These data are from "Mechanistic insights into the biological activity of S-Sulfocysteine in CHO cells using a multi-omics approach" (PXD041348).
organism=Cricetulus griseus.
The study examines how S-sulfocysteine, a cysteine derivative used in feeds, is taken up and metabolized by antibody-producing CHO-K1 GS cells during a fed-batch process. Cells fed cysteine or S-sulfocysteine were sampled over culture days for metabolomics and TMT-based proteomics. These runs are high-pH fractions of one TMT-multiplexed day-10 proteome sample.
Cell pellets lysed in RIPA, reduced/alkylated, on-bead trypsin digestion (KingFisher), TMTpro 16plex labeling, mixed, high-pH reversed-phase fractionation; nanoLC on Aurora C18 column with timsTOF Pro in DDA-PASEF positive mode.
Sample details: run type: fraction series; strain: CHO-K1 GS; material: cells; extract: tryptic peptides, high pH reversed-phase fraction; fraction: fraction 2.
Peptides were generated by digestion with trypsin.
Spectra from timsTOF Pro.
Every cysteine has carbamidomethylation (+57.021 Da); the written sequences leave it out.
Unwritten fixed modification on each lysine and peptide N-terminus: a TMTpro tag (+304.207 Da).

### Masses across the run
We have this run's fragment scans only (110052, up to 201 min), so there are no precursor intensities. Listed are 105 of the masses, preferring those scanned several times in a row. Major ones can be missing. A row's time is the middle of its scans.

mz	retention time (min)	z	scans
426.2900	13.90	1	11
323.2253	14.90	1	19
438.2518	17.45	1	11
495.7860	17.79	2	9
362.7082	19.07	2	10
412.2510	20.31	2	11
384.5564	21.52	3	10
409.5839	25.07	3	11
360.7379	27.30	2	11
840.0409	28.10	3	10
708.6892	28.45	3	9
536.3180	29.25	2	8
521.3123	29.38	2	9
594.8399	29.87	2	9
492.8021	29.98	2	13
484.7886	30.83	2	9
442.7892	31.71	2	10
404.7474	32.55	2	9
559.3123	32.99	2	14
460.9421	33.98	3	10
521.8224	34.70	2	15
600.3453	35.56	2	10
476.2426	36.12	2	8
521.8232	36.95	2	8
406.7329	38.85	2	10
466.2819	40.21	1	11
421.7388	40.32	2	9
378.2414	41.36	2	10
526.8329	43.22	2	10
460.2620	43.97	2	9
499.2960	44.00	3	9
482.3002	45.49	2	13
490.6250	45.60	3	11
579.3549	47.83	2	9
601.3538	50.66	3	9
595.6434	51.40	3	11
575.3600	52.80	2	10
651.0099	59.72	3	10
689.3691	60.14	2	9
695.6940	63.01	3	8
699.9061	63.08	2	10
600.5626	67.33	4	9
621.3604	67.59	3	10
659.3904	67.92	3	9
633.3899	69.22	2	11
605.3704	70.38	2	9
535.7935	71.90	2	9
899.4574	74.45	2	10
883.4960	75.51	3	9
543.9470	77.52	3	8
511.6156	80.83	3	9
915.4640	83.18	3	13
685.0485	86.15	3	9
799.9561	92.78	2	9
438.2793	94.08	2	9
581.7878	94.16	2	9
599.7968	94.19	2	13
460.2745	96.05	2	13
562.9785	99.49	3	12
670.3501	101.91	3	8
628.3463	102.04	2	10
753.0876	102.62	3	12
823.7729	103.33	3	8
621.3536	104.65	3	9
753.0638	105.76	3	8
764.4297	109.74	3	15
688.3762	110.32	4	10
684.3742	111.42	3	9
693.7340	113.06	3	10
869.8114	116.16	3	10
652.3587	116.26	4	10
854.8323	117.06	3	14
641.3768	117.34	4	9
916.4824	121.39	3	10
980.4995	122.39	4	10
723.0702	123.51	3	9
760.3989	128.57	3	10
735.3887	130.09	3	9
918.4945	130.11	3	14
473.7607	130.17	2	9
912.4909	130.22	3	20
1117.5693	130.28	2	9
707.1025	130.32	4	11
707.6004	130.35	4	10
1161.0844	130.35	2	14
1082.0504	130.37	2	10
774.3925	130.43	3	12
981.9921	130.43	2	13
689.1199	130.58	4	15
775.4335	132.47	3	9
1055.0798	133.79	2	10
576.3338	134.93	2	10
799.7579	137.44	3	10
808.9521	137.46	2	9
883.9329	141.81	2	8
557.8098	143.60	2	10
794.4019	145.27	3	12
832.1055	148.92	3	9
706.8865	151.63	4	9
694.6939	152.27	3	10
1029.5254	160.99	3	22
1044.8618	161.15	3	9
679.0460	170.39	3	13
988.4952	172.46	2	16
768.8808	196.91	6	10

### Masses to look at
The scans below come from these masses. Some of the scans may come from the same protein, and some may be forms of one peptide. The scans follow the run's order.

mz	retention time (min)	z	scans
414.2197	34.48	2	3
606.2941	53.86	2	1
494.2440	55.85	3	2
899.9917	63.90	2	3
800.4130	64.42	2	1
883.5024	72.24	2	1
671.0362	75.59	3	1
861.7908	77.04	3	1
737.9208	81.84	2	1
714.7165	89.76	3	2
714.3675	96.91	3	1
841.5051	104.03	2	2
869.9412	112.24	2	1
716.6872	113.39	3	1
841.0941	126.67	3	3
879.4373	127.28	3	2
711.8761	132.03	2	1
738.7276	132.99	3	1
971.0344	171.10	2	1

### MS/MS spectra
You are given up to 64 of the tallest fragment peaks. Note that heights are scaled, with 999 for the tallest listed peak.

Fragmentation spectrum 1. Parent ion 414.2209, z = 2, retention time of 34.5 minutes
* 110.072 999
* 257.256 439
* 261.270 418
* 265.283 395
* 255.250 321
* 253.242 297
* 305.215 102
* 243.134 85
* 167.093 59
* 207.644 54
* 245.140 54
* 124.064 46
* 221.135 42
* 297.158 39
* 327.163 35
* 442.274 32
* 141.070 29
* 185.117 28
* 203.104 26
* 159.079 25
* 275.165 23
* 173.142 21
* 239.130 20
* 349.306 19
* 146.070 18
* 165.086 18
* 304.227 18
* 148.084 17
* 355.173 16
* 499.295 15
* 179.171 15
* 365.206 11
Interpreted peaks: -
Peptide call: no reliable match

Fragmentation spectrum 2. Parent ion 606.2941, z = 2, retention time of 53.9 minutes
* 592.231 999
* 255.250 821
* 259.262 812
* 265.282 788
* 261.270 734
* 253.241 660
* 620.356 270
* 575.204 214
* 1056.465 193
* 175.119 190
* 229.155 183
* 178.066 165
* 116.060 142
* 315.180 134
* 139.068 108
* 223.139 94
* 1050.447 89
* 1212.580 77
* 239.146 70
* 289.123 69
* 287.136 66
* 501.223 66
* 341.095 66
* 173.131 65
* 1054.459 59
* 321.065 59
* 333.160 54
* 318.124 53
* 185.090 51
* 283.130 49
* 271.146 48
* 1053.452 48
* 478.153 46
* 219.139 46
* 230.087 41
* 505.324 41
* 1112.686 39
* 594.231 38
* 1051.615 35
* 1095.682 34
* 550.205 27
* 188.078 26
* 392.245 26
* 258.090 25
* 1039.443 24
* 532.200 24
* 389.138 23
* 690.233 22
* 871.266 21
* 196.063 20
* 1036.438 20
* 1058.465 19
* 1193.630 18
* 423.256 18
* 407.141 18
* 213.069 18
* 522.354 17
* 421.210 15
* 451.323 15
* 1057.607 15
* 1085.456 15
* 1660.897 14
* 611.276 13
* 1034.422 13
Interpreted peaks: y1 +R 175.119, y4 +PCC 592.231, b1 +S 392.245, b2 +L 505.324, b3 +D 620.356, y2-NH3 318.124, y3-NH3 478.153, y4-NH3 575.204, y5-NH3 690.233
Peptide call: SLDPCCR [0.80]; alternatively anything else [0.20]
Protein: D-3-phosphoglycerate dehydrogenase (Phgdh, G3HP75), if the peptide is right

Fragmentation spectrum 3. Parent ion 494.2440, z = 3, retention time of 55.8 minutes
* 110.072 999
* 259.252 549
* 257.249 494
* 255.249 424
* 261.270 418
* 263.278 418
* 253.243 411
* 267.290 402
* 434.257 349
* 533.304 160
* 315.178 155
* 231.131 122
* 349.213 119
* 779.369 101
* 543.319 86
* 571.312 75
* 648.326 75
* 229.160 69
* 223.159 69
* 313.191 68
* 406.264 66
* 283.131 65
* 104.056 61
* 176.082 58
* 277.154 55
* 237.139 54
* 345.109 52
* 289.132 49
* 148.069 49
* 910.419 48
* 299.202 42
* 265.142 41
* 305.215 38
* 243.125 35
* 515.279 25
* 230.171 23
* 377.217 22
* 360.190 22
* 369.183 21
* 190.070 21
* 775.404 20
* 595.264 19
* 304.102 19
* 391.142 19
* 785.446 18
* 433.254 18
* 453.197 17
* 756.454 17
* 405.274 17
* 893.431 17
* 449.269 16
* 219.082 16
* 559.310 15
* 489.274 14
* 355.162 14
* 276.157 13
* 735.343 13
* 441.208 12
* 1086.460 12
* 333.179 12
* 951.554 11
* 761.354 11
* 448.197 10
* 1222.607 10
Interpreted peaks: y3 +TTR 377.217, y5 +GV 533.304, y6 +D 648.326, y7 +M 779.369, y8 +M 910.419, b1 +E 434.257, b2 +H 571.312, y3-NH3 360.190, y7-H2O 761.354, b2-H2O^2 277.154, a1 406.264, a2 543.319, imm. H 110.072, whole tag 305.215
Peptide call: EHMMDGVTTR [0.99]
Protein: Protein kinase C (Prkca, A0A8C2LA64)

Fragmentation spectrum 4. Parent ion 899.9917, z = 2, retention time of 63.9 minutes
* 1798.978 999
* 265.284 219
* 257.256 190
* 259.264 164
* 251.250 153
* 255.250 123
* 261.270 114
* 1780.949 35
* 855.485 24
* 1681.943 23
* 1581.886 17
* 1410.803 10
Interpreted peaks: b8 1410.803, b11 +GGG 1581.886, b12^2 +Q 855.485, precursor 1798.978
Peptide call: GLSKEEASGGGQA [0.90]
Protein: FXYD domain-containing ion transport regulator (LOC103162417, A0A8C2MQ19)

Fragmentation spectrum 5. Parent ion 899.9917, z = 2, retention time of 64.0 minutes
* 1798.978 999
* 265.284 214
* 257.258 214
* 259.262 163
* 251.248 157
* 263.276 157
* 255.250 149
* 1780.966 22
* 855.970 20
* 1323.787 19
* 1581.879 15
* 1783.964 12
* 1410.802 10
Interpreted peaks: b7 1323.787, b8 +S 1410.802, b11 +GGG 1581.879, precursor 1798.978
Peptide call: GLSKEEASGGGQA [0.90]
Protein: FXYD domain-containing ion transport regulator (LOC103162417, A0A8C2MQ19)

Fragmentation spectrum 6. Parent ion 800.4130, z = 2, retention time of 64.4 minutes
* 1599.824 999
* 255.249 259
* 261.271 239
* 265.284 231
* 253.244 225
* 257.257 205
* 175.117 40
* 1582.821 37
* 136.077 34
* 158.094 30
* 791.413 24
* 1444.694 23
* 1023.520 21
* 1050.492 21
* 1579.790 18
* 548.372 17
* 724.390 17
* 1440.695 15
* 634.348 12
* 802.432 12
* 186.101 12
Interpreted peaks: y1 +R 175.117, b3 +QQY 724.390, b6 +QNG 1023.520, y1-NH3 158.094, precursor-H2O^2 791.413, precursor 1599.824, imm. Y 136.077
Peptide call: QQYQNGLMASR [0.90]
Protein: Metal transporter (Cnnm4, A0A9J7J5F8)

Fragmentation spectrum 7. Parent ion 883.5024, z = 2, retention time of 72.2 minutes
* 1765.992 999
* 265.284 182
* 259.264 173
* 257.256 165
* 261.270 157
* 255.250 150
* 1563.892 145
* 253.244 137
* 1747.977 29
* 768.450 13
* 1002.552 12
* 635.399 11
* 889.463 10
Interpreted peaks: y3 +KPS 635.399, b6 889.463, b7 +L 1002.552, b9 +EK 1563.892, precursor 1765.992
Peptide call: EQAGAQLEKPS [0.90]
Protein: Nuclease EXOG, mitochondrial (A0A8C2QJ60)

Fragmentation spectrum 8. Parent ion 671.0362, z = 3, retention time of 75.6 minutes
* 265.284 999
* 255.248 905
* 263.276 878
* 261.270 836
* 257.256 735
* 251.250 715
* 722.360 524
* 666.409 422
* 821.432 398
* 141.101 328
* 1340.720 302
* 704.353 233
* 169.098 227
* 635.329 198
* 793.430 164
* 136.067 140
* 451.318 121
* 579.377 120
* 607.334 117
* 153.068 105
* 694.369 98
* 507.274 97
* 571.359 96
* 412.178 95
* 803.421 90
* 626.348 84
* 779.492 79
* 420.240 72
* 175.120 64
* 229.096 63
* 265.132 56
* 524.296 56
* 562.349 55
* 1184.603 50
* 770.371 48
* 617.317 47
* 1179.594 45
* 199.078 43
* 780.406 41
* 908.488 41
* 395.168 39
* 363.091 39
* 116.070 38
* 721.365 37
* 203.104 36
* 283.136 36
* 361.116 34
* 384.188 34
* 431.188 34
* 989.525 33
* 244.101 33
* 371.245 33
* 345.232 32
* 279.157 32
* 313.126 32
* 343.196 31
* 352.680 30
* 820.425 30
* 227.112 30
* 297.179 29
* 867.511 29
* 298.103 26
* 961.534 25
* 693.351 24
Interpreted peaks: y1 +K 451.318, y2 +Q 579.377, y3 +S 666.409, y4 +I 779.492, b1 +D 420.240, b2 +S 507.274, b3 +Q 635.329, b4 +S 722.360, b5 +V 821.432, b7 +PA 989.525, y2-NH3 562.349, b3-H2O 617.317, b4-H2O 704.353, b5-H2O 803.421, a3 607.334, a4 694.369, a5 793.430, int PANE 412.178
Peptide call: DSQSVPANEISQK [0.99]
Protein: Small ribosomal subunit protein mS31 (Mrps31, A0A061IIF5)

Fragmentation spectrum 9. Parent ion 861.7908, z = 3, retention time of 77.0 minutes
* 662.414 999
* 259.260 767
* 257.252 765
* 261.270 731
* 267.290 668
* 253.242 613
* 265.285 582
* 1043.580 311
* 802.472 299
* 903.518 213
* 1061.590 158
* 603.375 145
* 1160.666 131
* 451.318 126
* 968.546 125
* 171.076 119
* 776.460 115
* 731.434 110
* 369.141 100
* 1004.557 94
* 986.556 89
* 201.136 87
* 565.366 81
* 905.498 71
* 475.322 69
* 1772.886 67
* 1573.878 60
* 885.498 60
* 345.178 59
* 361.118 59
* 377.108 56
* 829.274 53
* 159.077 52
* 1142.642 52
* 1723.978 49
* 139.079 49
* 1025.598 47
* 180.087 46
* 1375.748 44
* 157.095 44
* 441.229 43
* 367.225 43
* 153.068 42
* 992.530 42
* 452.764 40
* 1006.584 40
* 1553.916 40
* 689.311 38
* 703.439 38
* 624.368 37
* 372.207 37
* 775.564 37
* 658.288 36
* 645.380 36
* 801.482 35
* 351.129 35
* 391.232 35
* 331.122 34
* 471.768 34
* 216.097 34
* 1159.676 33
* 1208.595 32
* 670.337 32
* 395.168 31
Interpreted peaks: y1 +K 451.318, y2 +N 565.366, y3 +P 662.414, y4 +N 776.460, y5 +E 905.498, y6 +S 992.530, y8 +DT 1208.595, b2 +GI 475.322, b3 +Q 603.375, b4 +Q 731.434, b5 +A 802.472, b6 +T 903.518, b7 +T 1004.557, b8 +G 1061.590, b9 +V 1160.666, b11 +SQ 1375.748, y3-NH3 645.380, b6-H2O 885.498, b7-H2O 986.556, b8-H2O 1043.580, b9-H2O 1142.642, a4 703.439, int SQD 331.122, int TGVS 345.178
Peptide call: GIQQATTGVSQDTSENPNK [0.99]
Protein: Glucocorticoid receptor (Nr3c1, A0A9J7F8I2)

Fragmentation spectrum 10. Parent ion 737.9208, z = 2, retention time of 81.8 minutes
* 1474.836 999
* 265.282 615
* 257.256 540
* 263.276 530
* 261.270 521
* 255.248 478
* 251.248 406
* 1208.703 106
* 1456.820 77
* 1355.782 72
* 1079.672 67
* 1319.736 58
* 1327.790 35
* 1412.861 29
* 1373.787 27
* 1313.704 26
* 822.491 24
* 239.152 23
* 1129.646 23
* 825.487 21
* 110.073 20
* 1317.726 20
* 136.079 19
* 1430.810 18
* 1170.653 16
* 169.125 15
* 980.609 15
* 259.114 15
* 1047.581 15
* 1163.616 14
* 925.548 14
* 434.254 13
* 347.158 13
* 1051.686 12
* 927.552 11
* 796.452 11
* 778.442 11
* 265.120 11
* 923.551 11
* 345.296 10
Interpreted peaks: y5 927.552, b1 +E 434.254, b3 +NK 980.609, b4 +V 1079.672, b5 +E 1208.703, b6 +F 1355.782, a6 1327.790, precursor 1474.836
Peptide call: ENKVEFT [0.90]
Protein: Small ribosomal subunit protein mS31 (Mrps31, A0A061IIF5)

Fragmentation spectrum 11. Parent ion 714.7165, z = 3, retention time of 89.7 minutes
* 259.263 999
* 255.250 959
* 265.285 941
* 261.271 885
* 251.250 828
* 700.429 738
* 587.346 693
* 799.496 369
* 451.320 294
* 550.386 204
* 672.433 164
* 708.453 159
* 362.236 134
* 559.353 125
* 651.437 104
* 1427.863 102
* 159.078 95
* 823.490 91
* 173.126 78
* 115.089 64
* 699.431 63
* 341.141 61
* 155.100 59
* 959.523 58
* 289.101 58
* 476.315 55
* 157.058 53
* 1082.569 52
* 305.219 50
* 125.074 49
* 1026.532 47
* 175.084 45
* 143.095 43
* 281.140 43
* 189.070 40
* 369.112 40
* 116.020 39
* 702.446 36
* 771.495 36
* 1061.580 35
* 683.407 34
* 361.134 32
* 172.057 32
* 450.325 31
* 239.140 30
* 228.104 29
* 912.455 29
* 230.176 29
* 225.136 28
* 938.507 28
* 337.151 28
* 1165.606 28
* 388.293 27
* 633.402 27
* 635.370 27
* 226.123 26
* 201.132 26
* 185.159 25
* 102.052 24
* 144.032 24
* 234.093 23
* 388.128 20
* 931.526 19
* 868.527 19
Interpreted peaks: y1 +K 451.320, y2 +V 550.386, y3 +T 651.437, y4 +G 708.453, y5 +D 823.490, y6 +D 938.507, y8 +GS 1082.569, b1 +G 362.236, b3 +PQ 587.346, b4 +L 700.429, b5 +V 799.496, b6 +C 959.523, y9-H2O 1165.606, b4-NH3 683.407, a3 559.353, a4 672.433, int TGSD 361.134
Peptide call: GPQLVCTGSDDGTVK [0.99]
Protein: U5 small nuclear ribonucleoprotein 40 kDa protein (Snrnp40, A0A8C2LIM2)

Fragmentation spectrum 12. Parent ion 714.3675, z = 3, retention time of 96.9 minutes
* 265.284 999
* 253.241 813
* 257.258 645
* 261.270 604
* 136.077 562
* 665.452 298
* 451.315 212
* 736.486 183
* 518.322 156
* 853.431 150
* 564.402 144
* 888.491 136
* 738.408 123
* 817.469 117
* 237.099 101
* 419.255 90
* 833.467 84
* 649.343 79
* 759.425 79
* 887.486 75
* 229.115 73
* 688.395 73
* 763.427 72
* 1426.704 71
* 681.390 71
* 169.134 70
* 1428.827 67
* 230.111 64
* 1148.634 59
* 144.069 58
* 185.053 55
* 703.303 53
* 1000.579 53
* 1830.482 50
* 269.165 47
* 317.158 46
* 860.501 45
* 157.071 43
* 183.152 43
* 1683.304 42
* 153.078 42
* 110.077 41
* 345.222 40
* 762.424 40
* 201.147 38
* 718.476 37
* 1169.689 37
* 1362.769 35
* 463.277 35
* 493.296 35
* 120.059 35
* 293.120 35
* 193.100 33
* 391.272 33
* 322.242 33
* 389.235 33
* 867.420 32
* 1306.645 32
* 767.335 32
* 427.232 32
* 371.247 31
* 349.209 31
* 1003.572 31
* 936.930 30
Interpreted peaks: y1 +K 451.315, y2 +L 564.402, y3 +T 665.452, y4 +A 736.486, b1 +N 419.255, b2 +V 518.322, b3 +Y 681.390, b4 +G 738.408, b5 +D 853.431, y4-H2O 718.476, imm. Y 136.077
Peptide call: NVYGDCDNYATLK [0.99]
Protein: U5 small nuclear ribonucleoprotein 40 kDa protein (Snrnp40, A0A8C2LIM2)

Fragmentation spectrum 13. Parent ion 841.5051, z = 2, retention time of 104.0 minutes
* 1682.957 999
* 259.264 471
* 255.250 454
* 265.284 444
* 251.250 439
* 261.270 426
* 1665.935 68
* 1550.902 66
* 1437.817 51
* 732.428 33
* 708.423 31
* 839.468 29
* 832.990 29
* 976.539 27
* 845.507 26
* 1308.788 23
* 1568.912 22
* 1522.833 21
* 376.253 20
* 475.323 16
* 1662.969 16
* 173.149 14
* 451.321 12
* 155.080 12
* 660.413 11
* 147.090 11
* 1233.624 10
Interpreted peaks: b3 +QNL 660.413, b6 +SKE 1308.788, b7 +E 1437.817, b8 +L 1550.902, precursor-NH3^2 832.990
Peptide call: QNLSKEELI [0.60]; alternatively anything else [0.40]
Protein: D-3-phosphoglycerate dehydrogenase (Phgdh, G3HP75), if the peptide is right

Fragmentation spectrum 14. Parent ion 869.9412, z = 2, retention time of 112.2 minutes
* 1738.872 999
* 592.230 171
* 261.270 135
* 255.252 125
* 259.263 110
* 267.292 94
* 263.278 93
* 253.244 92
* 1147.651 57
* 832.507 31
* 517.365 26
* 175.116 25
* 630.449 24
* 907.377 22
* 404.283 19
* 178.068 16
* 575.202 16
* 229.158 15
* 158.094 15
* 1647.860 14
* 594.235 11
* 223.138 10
Interpreted peaks: y1 +R 175.116, y4 +PCC 592.230, y7 +SLD 907.377, b1 +V 404.283, b2 +L 517.365, b3 +I 630.449, b5 +SD 832.507, b8 +SLD 1147.651, y1-NH3 158.094, y4-NH3 575.202, precursor 1738.872
Peptide call: VLISDSLDPCCR [0.99]
Protein: D-3-phosphoglycerate dehydrogenase (Phgdh, G3HP75)

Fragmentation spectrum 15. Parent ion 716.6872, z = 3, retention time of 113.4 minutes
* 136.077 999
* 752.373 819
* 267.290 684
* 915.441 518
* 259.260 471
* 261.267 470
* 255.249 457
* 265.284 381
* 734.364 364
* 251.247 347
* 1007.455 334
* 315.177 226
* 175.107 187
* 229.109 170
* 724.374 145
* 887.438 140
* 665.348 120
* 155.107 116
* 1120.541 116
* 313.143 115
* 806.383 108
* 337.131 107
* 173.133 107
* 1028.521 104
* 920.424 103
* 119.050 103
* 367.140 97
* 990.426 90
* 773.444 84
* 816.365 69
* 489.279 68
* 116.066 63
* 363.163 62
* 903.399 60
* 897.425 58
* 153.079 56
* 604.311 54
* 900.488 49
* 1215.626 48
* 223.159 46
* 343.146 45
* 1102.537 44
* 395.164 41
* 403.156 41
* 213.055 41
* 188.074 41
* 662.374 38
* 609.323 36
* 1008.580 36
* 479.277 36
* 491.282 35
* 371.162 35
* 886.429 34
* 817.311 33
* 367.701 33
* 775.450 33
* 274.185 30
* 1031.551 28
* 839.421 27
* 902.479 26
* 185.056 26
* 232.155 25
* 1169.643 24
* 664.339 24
Interpreted peaks: y2 +VR 274.185, y4 +NT 489.279, y5 +D 604.311, y7 +AM 806.383, y8 +N 920.424, y9 +S 1007.455, y10 +L 1120.541, b2 +SS 479.277, b4 +EG 665.348, b5 +S 752.373, b6 +Y 915.441, b7 +L 1028.521, y8-NH3 903.399, y9-NH3 990.426, y10-H2O 1102.537, y11-H2O 1215.626, b5-H2O 734.364, b6-H2O 897.425, a5 724.374, a6 887.438, imm. Y 136.077
Peptide call: SSEGSYLLSNAMDNTVR [0.99]
Protein: U5 small nuclear ribonucleoprotein 40 kDa protein (Snrnp40, A0A8C2LIM2)

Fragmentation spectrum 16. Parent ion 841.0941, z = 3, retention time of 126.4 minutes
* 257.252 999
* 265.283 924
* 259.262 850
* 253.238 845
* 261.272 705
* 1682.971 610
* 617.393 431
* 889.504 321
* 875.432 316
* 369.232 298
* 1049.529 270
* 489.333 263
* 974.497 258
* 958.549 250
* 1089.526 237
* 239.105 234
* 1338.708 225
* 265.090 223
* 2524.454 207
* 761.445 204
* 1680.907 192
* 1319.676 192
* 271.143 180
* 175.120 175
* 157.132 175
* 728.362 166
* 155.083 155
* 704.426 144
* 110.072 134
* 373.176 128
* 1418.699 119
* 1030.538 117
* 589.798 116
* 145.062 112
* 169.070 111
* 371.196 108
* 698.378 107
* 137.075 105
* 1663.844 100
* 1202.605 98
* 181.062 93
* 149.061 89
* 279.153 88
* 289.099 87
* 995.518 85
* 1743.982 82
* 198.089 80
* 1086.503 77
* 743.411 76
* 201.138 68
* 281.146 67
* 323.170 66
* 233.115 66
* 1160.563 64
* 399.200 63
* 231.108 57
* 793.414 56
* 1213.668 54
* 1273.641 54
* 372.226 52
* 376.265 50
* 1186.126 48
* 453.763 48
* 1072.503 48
Interpreted peaks: y1 +R 175.120, y6 728.362, y7 +F 875.432, y8 +V 974.497, y9 +D 1089.526, y10 +L 1202.605, y11 +A 1273.641, b2 +AL 489.333, b3 +Q 617.393, b4 +S 704.426, b5 +G 761.445, b6 +Q 889.504, b7 +C 1049.529, b11 1319.676, y9-NH3 1072.503, b9-NH3 1160.563, int CAG 289.099
Peptide call: ALQSGQCAGAALDVFTEEPPR [0.99]
Protein: D-3-phosphoglycerate dehydrogenase (Phgdh, G3HP75)

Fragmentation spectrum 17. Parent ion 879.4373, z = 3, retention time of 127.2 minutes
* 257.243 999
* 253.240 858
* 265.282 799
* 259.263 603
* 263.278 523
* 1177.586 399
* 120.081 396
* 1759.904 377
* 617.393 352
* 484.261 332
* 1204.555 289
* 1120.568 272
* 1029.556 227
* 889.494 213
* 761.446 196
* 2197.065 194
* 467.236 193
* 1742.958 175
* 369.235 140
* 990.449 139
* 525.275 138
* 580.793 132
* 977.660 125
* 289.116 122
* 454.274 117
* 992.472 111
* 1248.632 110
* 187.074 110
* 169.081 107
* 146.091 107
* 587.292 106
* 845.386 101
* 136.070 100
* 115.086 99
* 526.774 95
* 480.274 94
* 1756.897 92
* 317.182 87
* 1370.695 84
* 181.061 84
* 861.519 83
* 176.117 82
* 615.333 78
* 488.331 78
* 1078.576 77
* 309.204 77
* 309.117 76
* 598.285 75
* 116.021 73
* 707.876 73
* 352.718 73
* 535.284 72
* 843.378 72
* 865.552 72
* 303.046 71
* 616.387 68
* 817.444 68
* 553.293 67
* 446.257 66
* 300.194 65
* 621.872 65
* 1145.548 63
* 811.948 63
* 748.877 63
Relative to scan 16, this peptide measures about 115.03 Da heavier. Shared peaks include scan 16's b3, b5 and b6. Shifted by that mass: that scan's y6 to 843.378 (y7 here), y7 to 990.449 (y8 here), y9 to 1204.555 (y10 here).
Interpreted peaks: y4 484.261, y7 +TEE 843.378, y8 +F 990.449, y10 +DV 1204.555, b3 +ALQ 617.393, b5 +SG 761.446, b6 +Q 889.494, b8 +CA 1120.568, b9 +G 1177.586, b10 +A 1248.632, imm. F 120.081
Peptide call: ALQSGQCAGAALDVFTEEPPRD [0.90]
Protein: D-3-phosphoglycerate dehydrogenase (Phgdh, G3HP75)

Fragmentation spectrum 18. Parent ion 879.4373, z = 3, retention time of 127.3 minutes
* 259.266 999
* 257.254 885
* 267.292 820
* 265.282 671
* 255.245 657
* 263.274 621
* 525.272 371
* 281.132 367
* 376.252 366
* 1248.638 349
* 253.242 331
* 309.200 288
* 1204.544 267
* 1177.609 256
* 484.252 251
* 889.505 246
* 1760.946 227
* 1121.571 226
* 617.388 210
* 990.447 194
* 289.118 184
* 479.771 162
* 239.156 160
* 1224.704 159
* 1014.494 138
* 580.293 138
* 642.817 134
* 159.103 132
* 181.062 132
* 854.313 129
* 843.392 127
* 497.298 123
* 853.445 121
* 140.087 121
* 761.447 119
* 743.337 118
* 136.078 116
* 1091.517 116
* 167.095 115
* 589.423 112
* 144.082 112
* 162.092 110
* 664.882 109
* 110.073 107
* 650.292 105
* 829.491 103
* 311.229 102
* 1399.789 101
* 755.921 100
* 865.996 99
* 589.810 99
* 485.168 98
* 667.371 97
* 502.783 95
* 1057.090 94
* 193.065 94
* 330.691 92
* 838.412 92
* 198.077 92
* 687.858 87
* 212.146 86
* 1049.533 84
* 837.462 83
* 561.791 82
Same precursor as scan 17 and at about the same time. Shared peaks include that scan's b5, b6, b9, b10, y4, y7, y8 and y10.
Interpreted peaks: y4 484.252, y7 +TEE 843.392, y8 +F 990.447, y10 +DV 1204.544, b1 +A 376.252, b3 +LQ 617.388, b5 +SG 761.447, b6 +Q 889.505, b7 +C 1049.533, b9 +AG 1177.609, b10 +A 1248.638
Peptide call: ALQSGQCAGAALDVFTEEPPRD [0.99]
Protein: D-3-phosphoglycerate dehydrogenase (Phgdh, G3HP75)

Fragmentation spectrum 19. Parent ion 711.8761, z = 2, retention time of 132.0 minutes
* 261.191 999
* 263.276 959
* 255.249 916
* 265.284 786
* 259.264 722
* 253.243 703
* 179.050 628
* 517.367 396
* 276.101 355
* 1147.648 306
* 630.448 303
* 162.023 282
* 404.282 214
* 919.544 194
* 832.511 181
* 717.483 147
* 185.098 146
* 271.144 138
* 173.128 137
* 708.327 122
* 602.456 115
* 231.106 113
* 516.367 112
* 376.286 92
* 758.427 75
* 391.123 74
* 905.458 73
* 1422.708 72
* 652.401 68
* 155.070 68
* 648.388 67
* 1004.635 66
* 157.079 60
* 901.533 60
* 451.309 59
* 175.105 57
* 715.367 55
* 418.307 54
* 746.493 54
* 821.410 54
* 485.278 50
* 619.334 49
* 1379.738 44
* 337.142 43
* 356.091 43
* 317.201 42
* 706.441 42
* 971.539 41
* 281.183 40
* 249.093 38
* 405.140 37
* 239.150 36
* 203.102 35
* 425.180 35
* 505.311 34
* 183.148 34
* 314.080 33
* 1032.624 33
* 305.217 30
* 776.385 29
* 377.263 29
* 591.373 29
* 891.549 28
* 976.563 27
Compared with scan 14, the neutral mass is about 316.13 Da lighter. Recurring here: scan 14's b1, b2, b3, b5 and b8. Shifted by that mass: that scan's y4 to 276.101 (y2 here).
Interpreted peaks: y1 +C 179.050, y2 +P 276.101, y3 +D 391.123, b1 +V 404.282, b2 +L 517.367, b3 +I 630.448, b4 +S 717.483, b5 +D 832.511, b6 +S 919.544, b7 +L 1032.624, b8 +D 1147.648, b6-H2O 901.533, a1 376.286, a3 602.456, a6 891.549, a7 1004.635
Peptide call: VLISDSLDPC [0.99]
Protein: D-3-phosphoglycerate dehydrogenase (Phgdh, G3HP75)

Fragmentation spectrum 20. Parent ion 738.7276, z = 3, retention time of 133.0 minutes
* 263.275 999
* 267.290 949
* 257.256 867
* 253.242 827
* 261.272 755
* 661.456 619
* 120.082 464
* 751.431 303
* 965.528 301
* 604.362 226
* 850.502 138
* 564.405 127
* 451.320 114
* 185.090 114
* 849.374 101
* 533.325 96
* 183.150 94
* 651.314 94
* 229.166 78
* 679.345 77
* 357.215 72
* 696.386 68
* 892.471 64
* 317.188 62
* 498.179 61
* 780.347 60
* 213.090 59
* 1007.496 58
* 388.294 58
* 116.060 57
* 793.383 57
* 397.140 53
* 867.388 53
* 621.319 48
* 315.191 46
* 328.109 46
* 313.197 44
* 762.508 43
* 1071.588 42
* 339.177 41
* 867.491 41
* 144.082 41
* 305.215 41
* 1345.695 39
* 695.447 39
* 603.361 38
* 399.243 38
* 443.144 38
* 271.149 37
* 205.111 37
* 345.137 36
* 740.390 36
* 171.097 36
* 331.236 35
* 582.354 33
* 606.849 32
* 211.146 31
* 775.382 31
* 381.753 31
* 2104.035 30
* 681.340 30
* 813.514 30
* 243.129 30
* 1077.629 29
Interpreted peaks: y1 +K 451.320, y2 +L 564.405, y3 +P 661.456, y3^2 331.236, y4 +T 762.508, y4^2 381.753, b2 +DL 533.325, b3 +A 604.362, b4 +F 751.431, b5 +V 850.502, b6 +D 965.528, int DPDD 443.144, imm. F 120.082, whole tag 305.215
Peptide call: DLAFVDPDDCTPLK [0.99]
Protein: Metal transporter (Cnnm4, A0A9J7J5F8)

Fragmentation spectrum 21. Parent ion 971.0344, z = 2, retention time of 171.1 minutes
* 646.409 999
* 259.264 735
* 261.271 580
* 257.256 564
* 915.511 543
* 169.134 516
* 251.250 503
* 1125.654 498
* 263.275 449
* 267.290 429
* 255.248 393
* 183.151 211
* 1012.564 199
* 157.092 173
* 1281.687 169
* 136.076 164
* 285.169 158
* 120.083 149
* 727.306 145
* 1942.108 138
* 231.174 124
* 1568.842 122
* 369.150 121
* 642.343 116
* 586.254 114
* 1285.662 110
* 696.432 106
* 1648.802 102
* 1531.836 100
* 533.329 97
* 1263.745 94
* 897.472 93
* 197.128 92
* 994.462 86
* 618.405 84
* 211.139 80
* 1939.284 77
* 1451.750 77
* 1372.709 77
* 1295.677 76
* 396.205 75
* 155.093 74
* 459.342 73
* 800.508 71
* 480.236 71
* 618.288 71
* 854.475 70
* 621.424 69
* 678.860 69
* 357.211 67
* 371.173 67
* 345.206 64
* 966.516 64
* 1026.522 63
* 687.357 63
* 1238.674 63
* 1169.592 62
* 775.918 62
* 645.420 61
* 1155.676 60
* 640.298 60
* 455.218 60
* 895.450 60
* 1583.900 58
Interpreted peaks: y2 +VL 231.174, y13 1295.677, b2 +DL 533.329, b3 +L 646.409, b6 +PGD 915.511, b7 +P 1012.564, b8 +I 1125.654, b9 +C 1285.662, b10 +S 1372.709, b12 +PV 1568.842, b11-H2O 1451.750, a3 618.405, int PIC 371.173
Peptide call: DLLPGDPICSPVAAVL [0.99]
Protein: HECT-type E3 ubiquitin transferase (Herc1, A0A9J7FU62)

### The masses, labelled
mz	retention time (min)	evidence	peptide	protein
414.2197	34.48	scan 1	not assigned	-
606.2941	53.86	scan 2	SLDPCCR (uncertain)	Phgdh, if the peptide is right
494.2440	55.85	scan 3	EHMMDGVTTR	Prkca
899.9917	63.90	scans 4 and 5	GLSKEEASGGGQA	FXYD domain-containing ion transport regulator (A0A8C2MQ19)
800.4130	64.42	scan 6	QQYQNGLMASR	Cnnm4
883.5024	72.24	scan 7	EQAGAQLEKPS	Nuclease EXOG, mitochondrial (A0A8C2QJ60)
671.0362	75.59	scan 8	DSQSVPANEISQK	Mrps31
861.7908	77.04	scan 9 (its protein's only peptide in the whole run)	GIQQATTGVSQDTSENPNK	Nr3c1 (rests on one peptide)
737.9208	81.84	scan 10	ENKVEFT	Mrps31
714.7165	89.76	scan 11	GPQLVCTGSDDGTVK	Snrnp40
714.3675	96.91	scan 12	NVYGDCDNYATLK	Snrnp40
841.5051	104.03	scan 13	QNLSKEELI (uncertain)	Phgdh, if the peptide is right
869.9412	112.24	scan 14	VLISDSLDPCCR	Phgdh
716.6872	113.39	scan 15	SSEGSYLLSNAMDNTVR	Snrnp40
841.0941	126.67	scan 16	ALQSGQCAGAALDVFTEEPPR	Phgdh
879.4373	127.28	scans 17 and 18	ALQSGQCAGAALDVFTEEPPRD	Phgdh
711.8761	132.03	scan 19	VLISDSLDPC	Phgdh
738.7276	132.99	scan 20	DLAFVDPDDCTPLK	Cnnm4
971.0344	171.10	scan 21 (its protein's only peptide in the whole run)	DLLPGDPICSPVAAVL	Herc1 (rests on one peptide)

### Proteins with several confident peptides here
- Scans 6 and 20: 2 peptides of Metal transporter (Cnnm4, A0A9J7J5F8). These scans cover residues 568-581 and 856-866 of its 917 residues.
- Scans 8 and 10: 2 peptides of Small ribosomal subunit protein mS31 (Mrps31, A0A061IIF5). These scans cover residues 62-74 and 381-387 of its 387 residues.
- Scans 11, 12 and 15: 3 peptides of U5 small nuclear ribonucleoprotein 40 kDa protein (Snrnp40, A0A8C2LIM2). These scans cover residues 95-107, 164-178 and 245-261 of its 358 residues.
- Scans 14, 16, 17, 18 and 19: 4 peptides of D-3-phosphoglycerate dehydrogenase (Phgdh, G3HP75). These scans cover residues 9-20 and 248-269 of its 533 residues. Scans 2 and 13 may belong here too.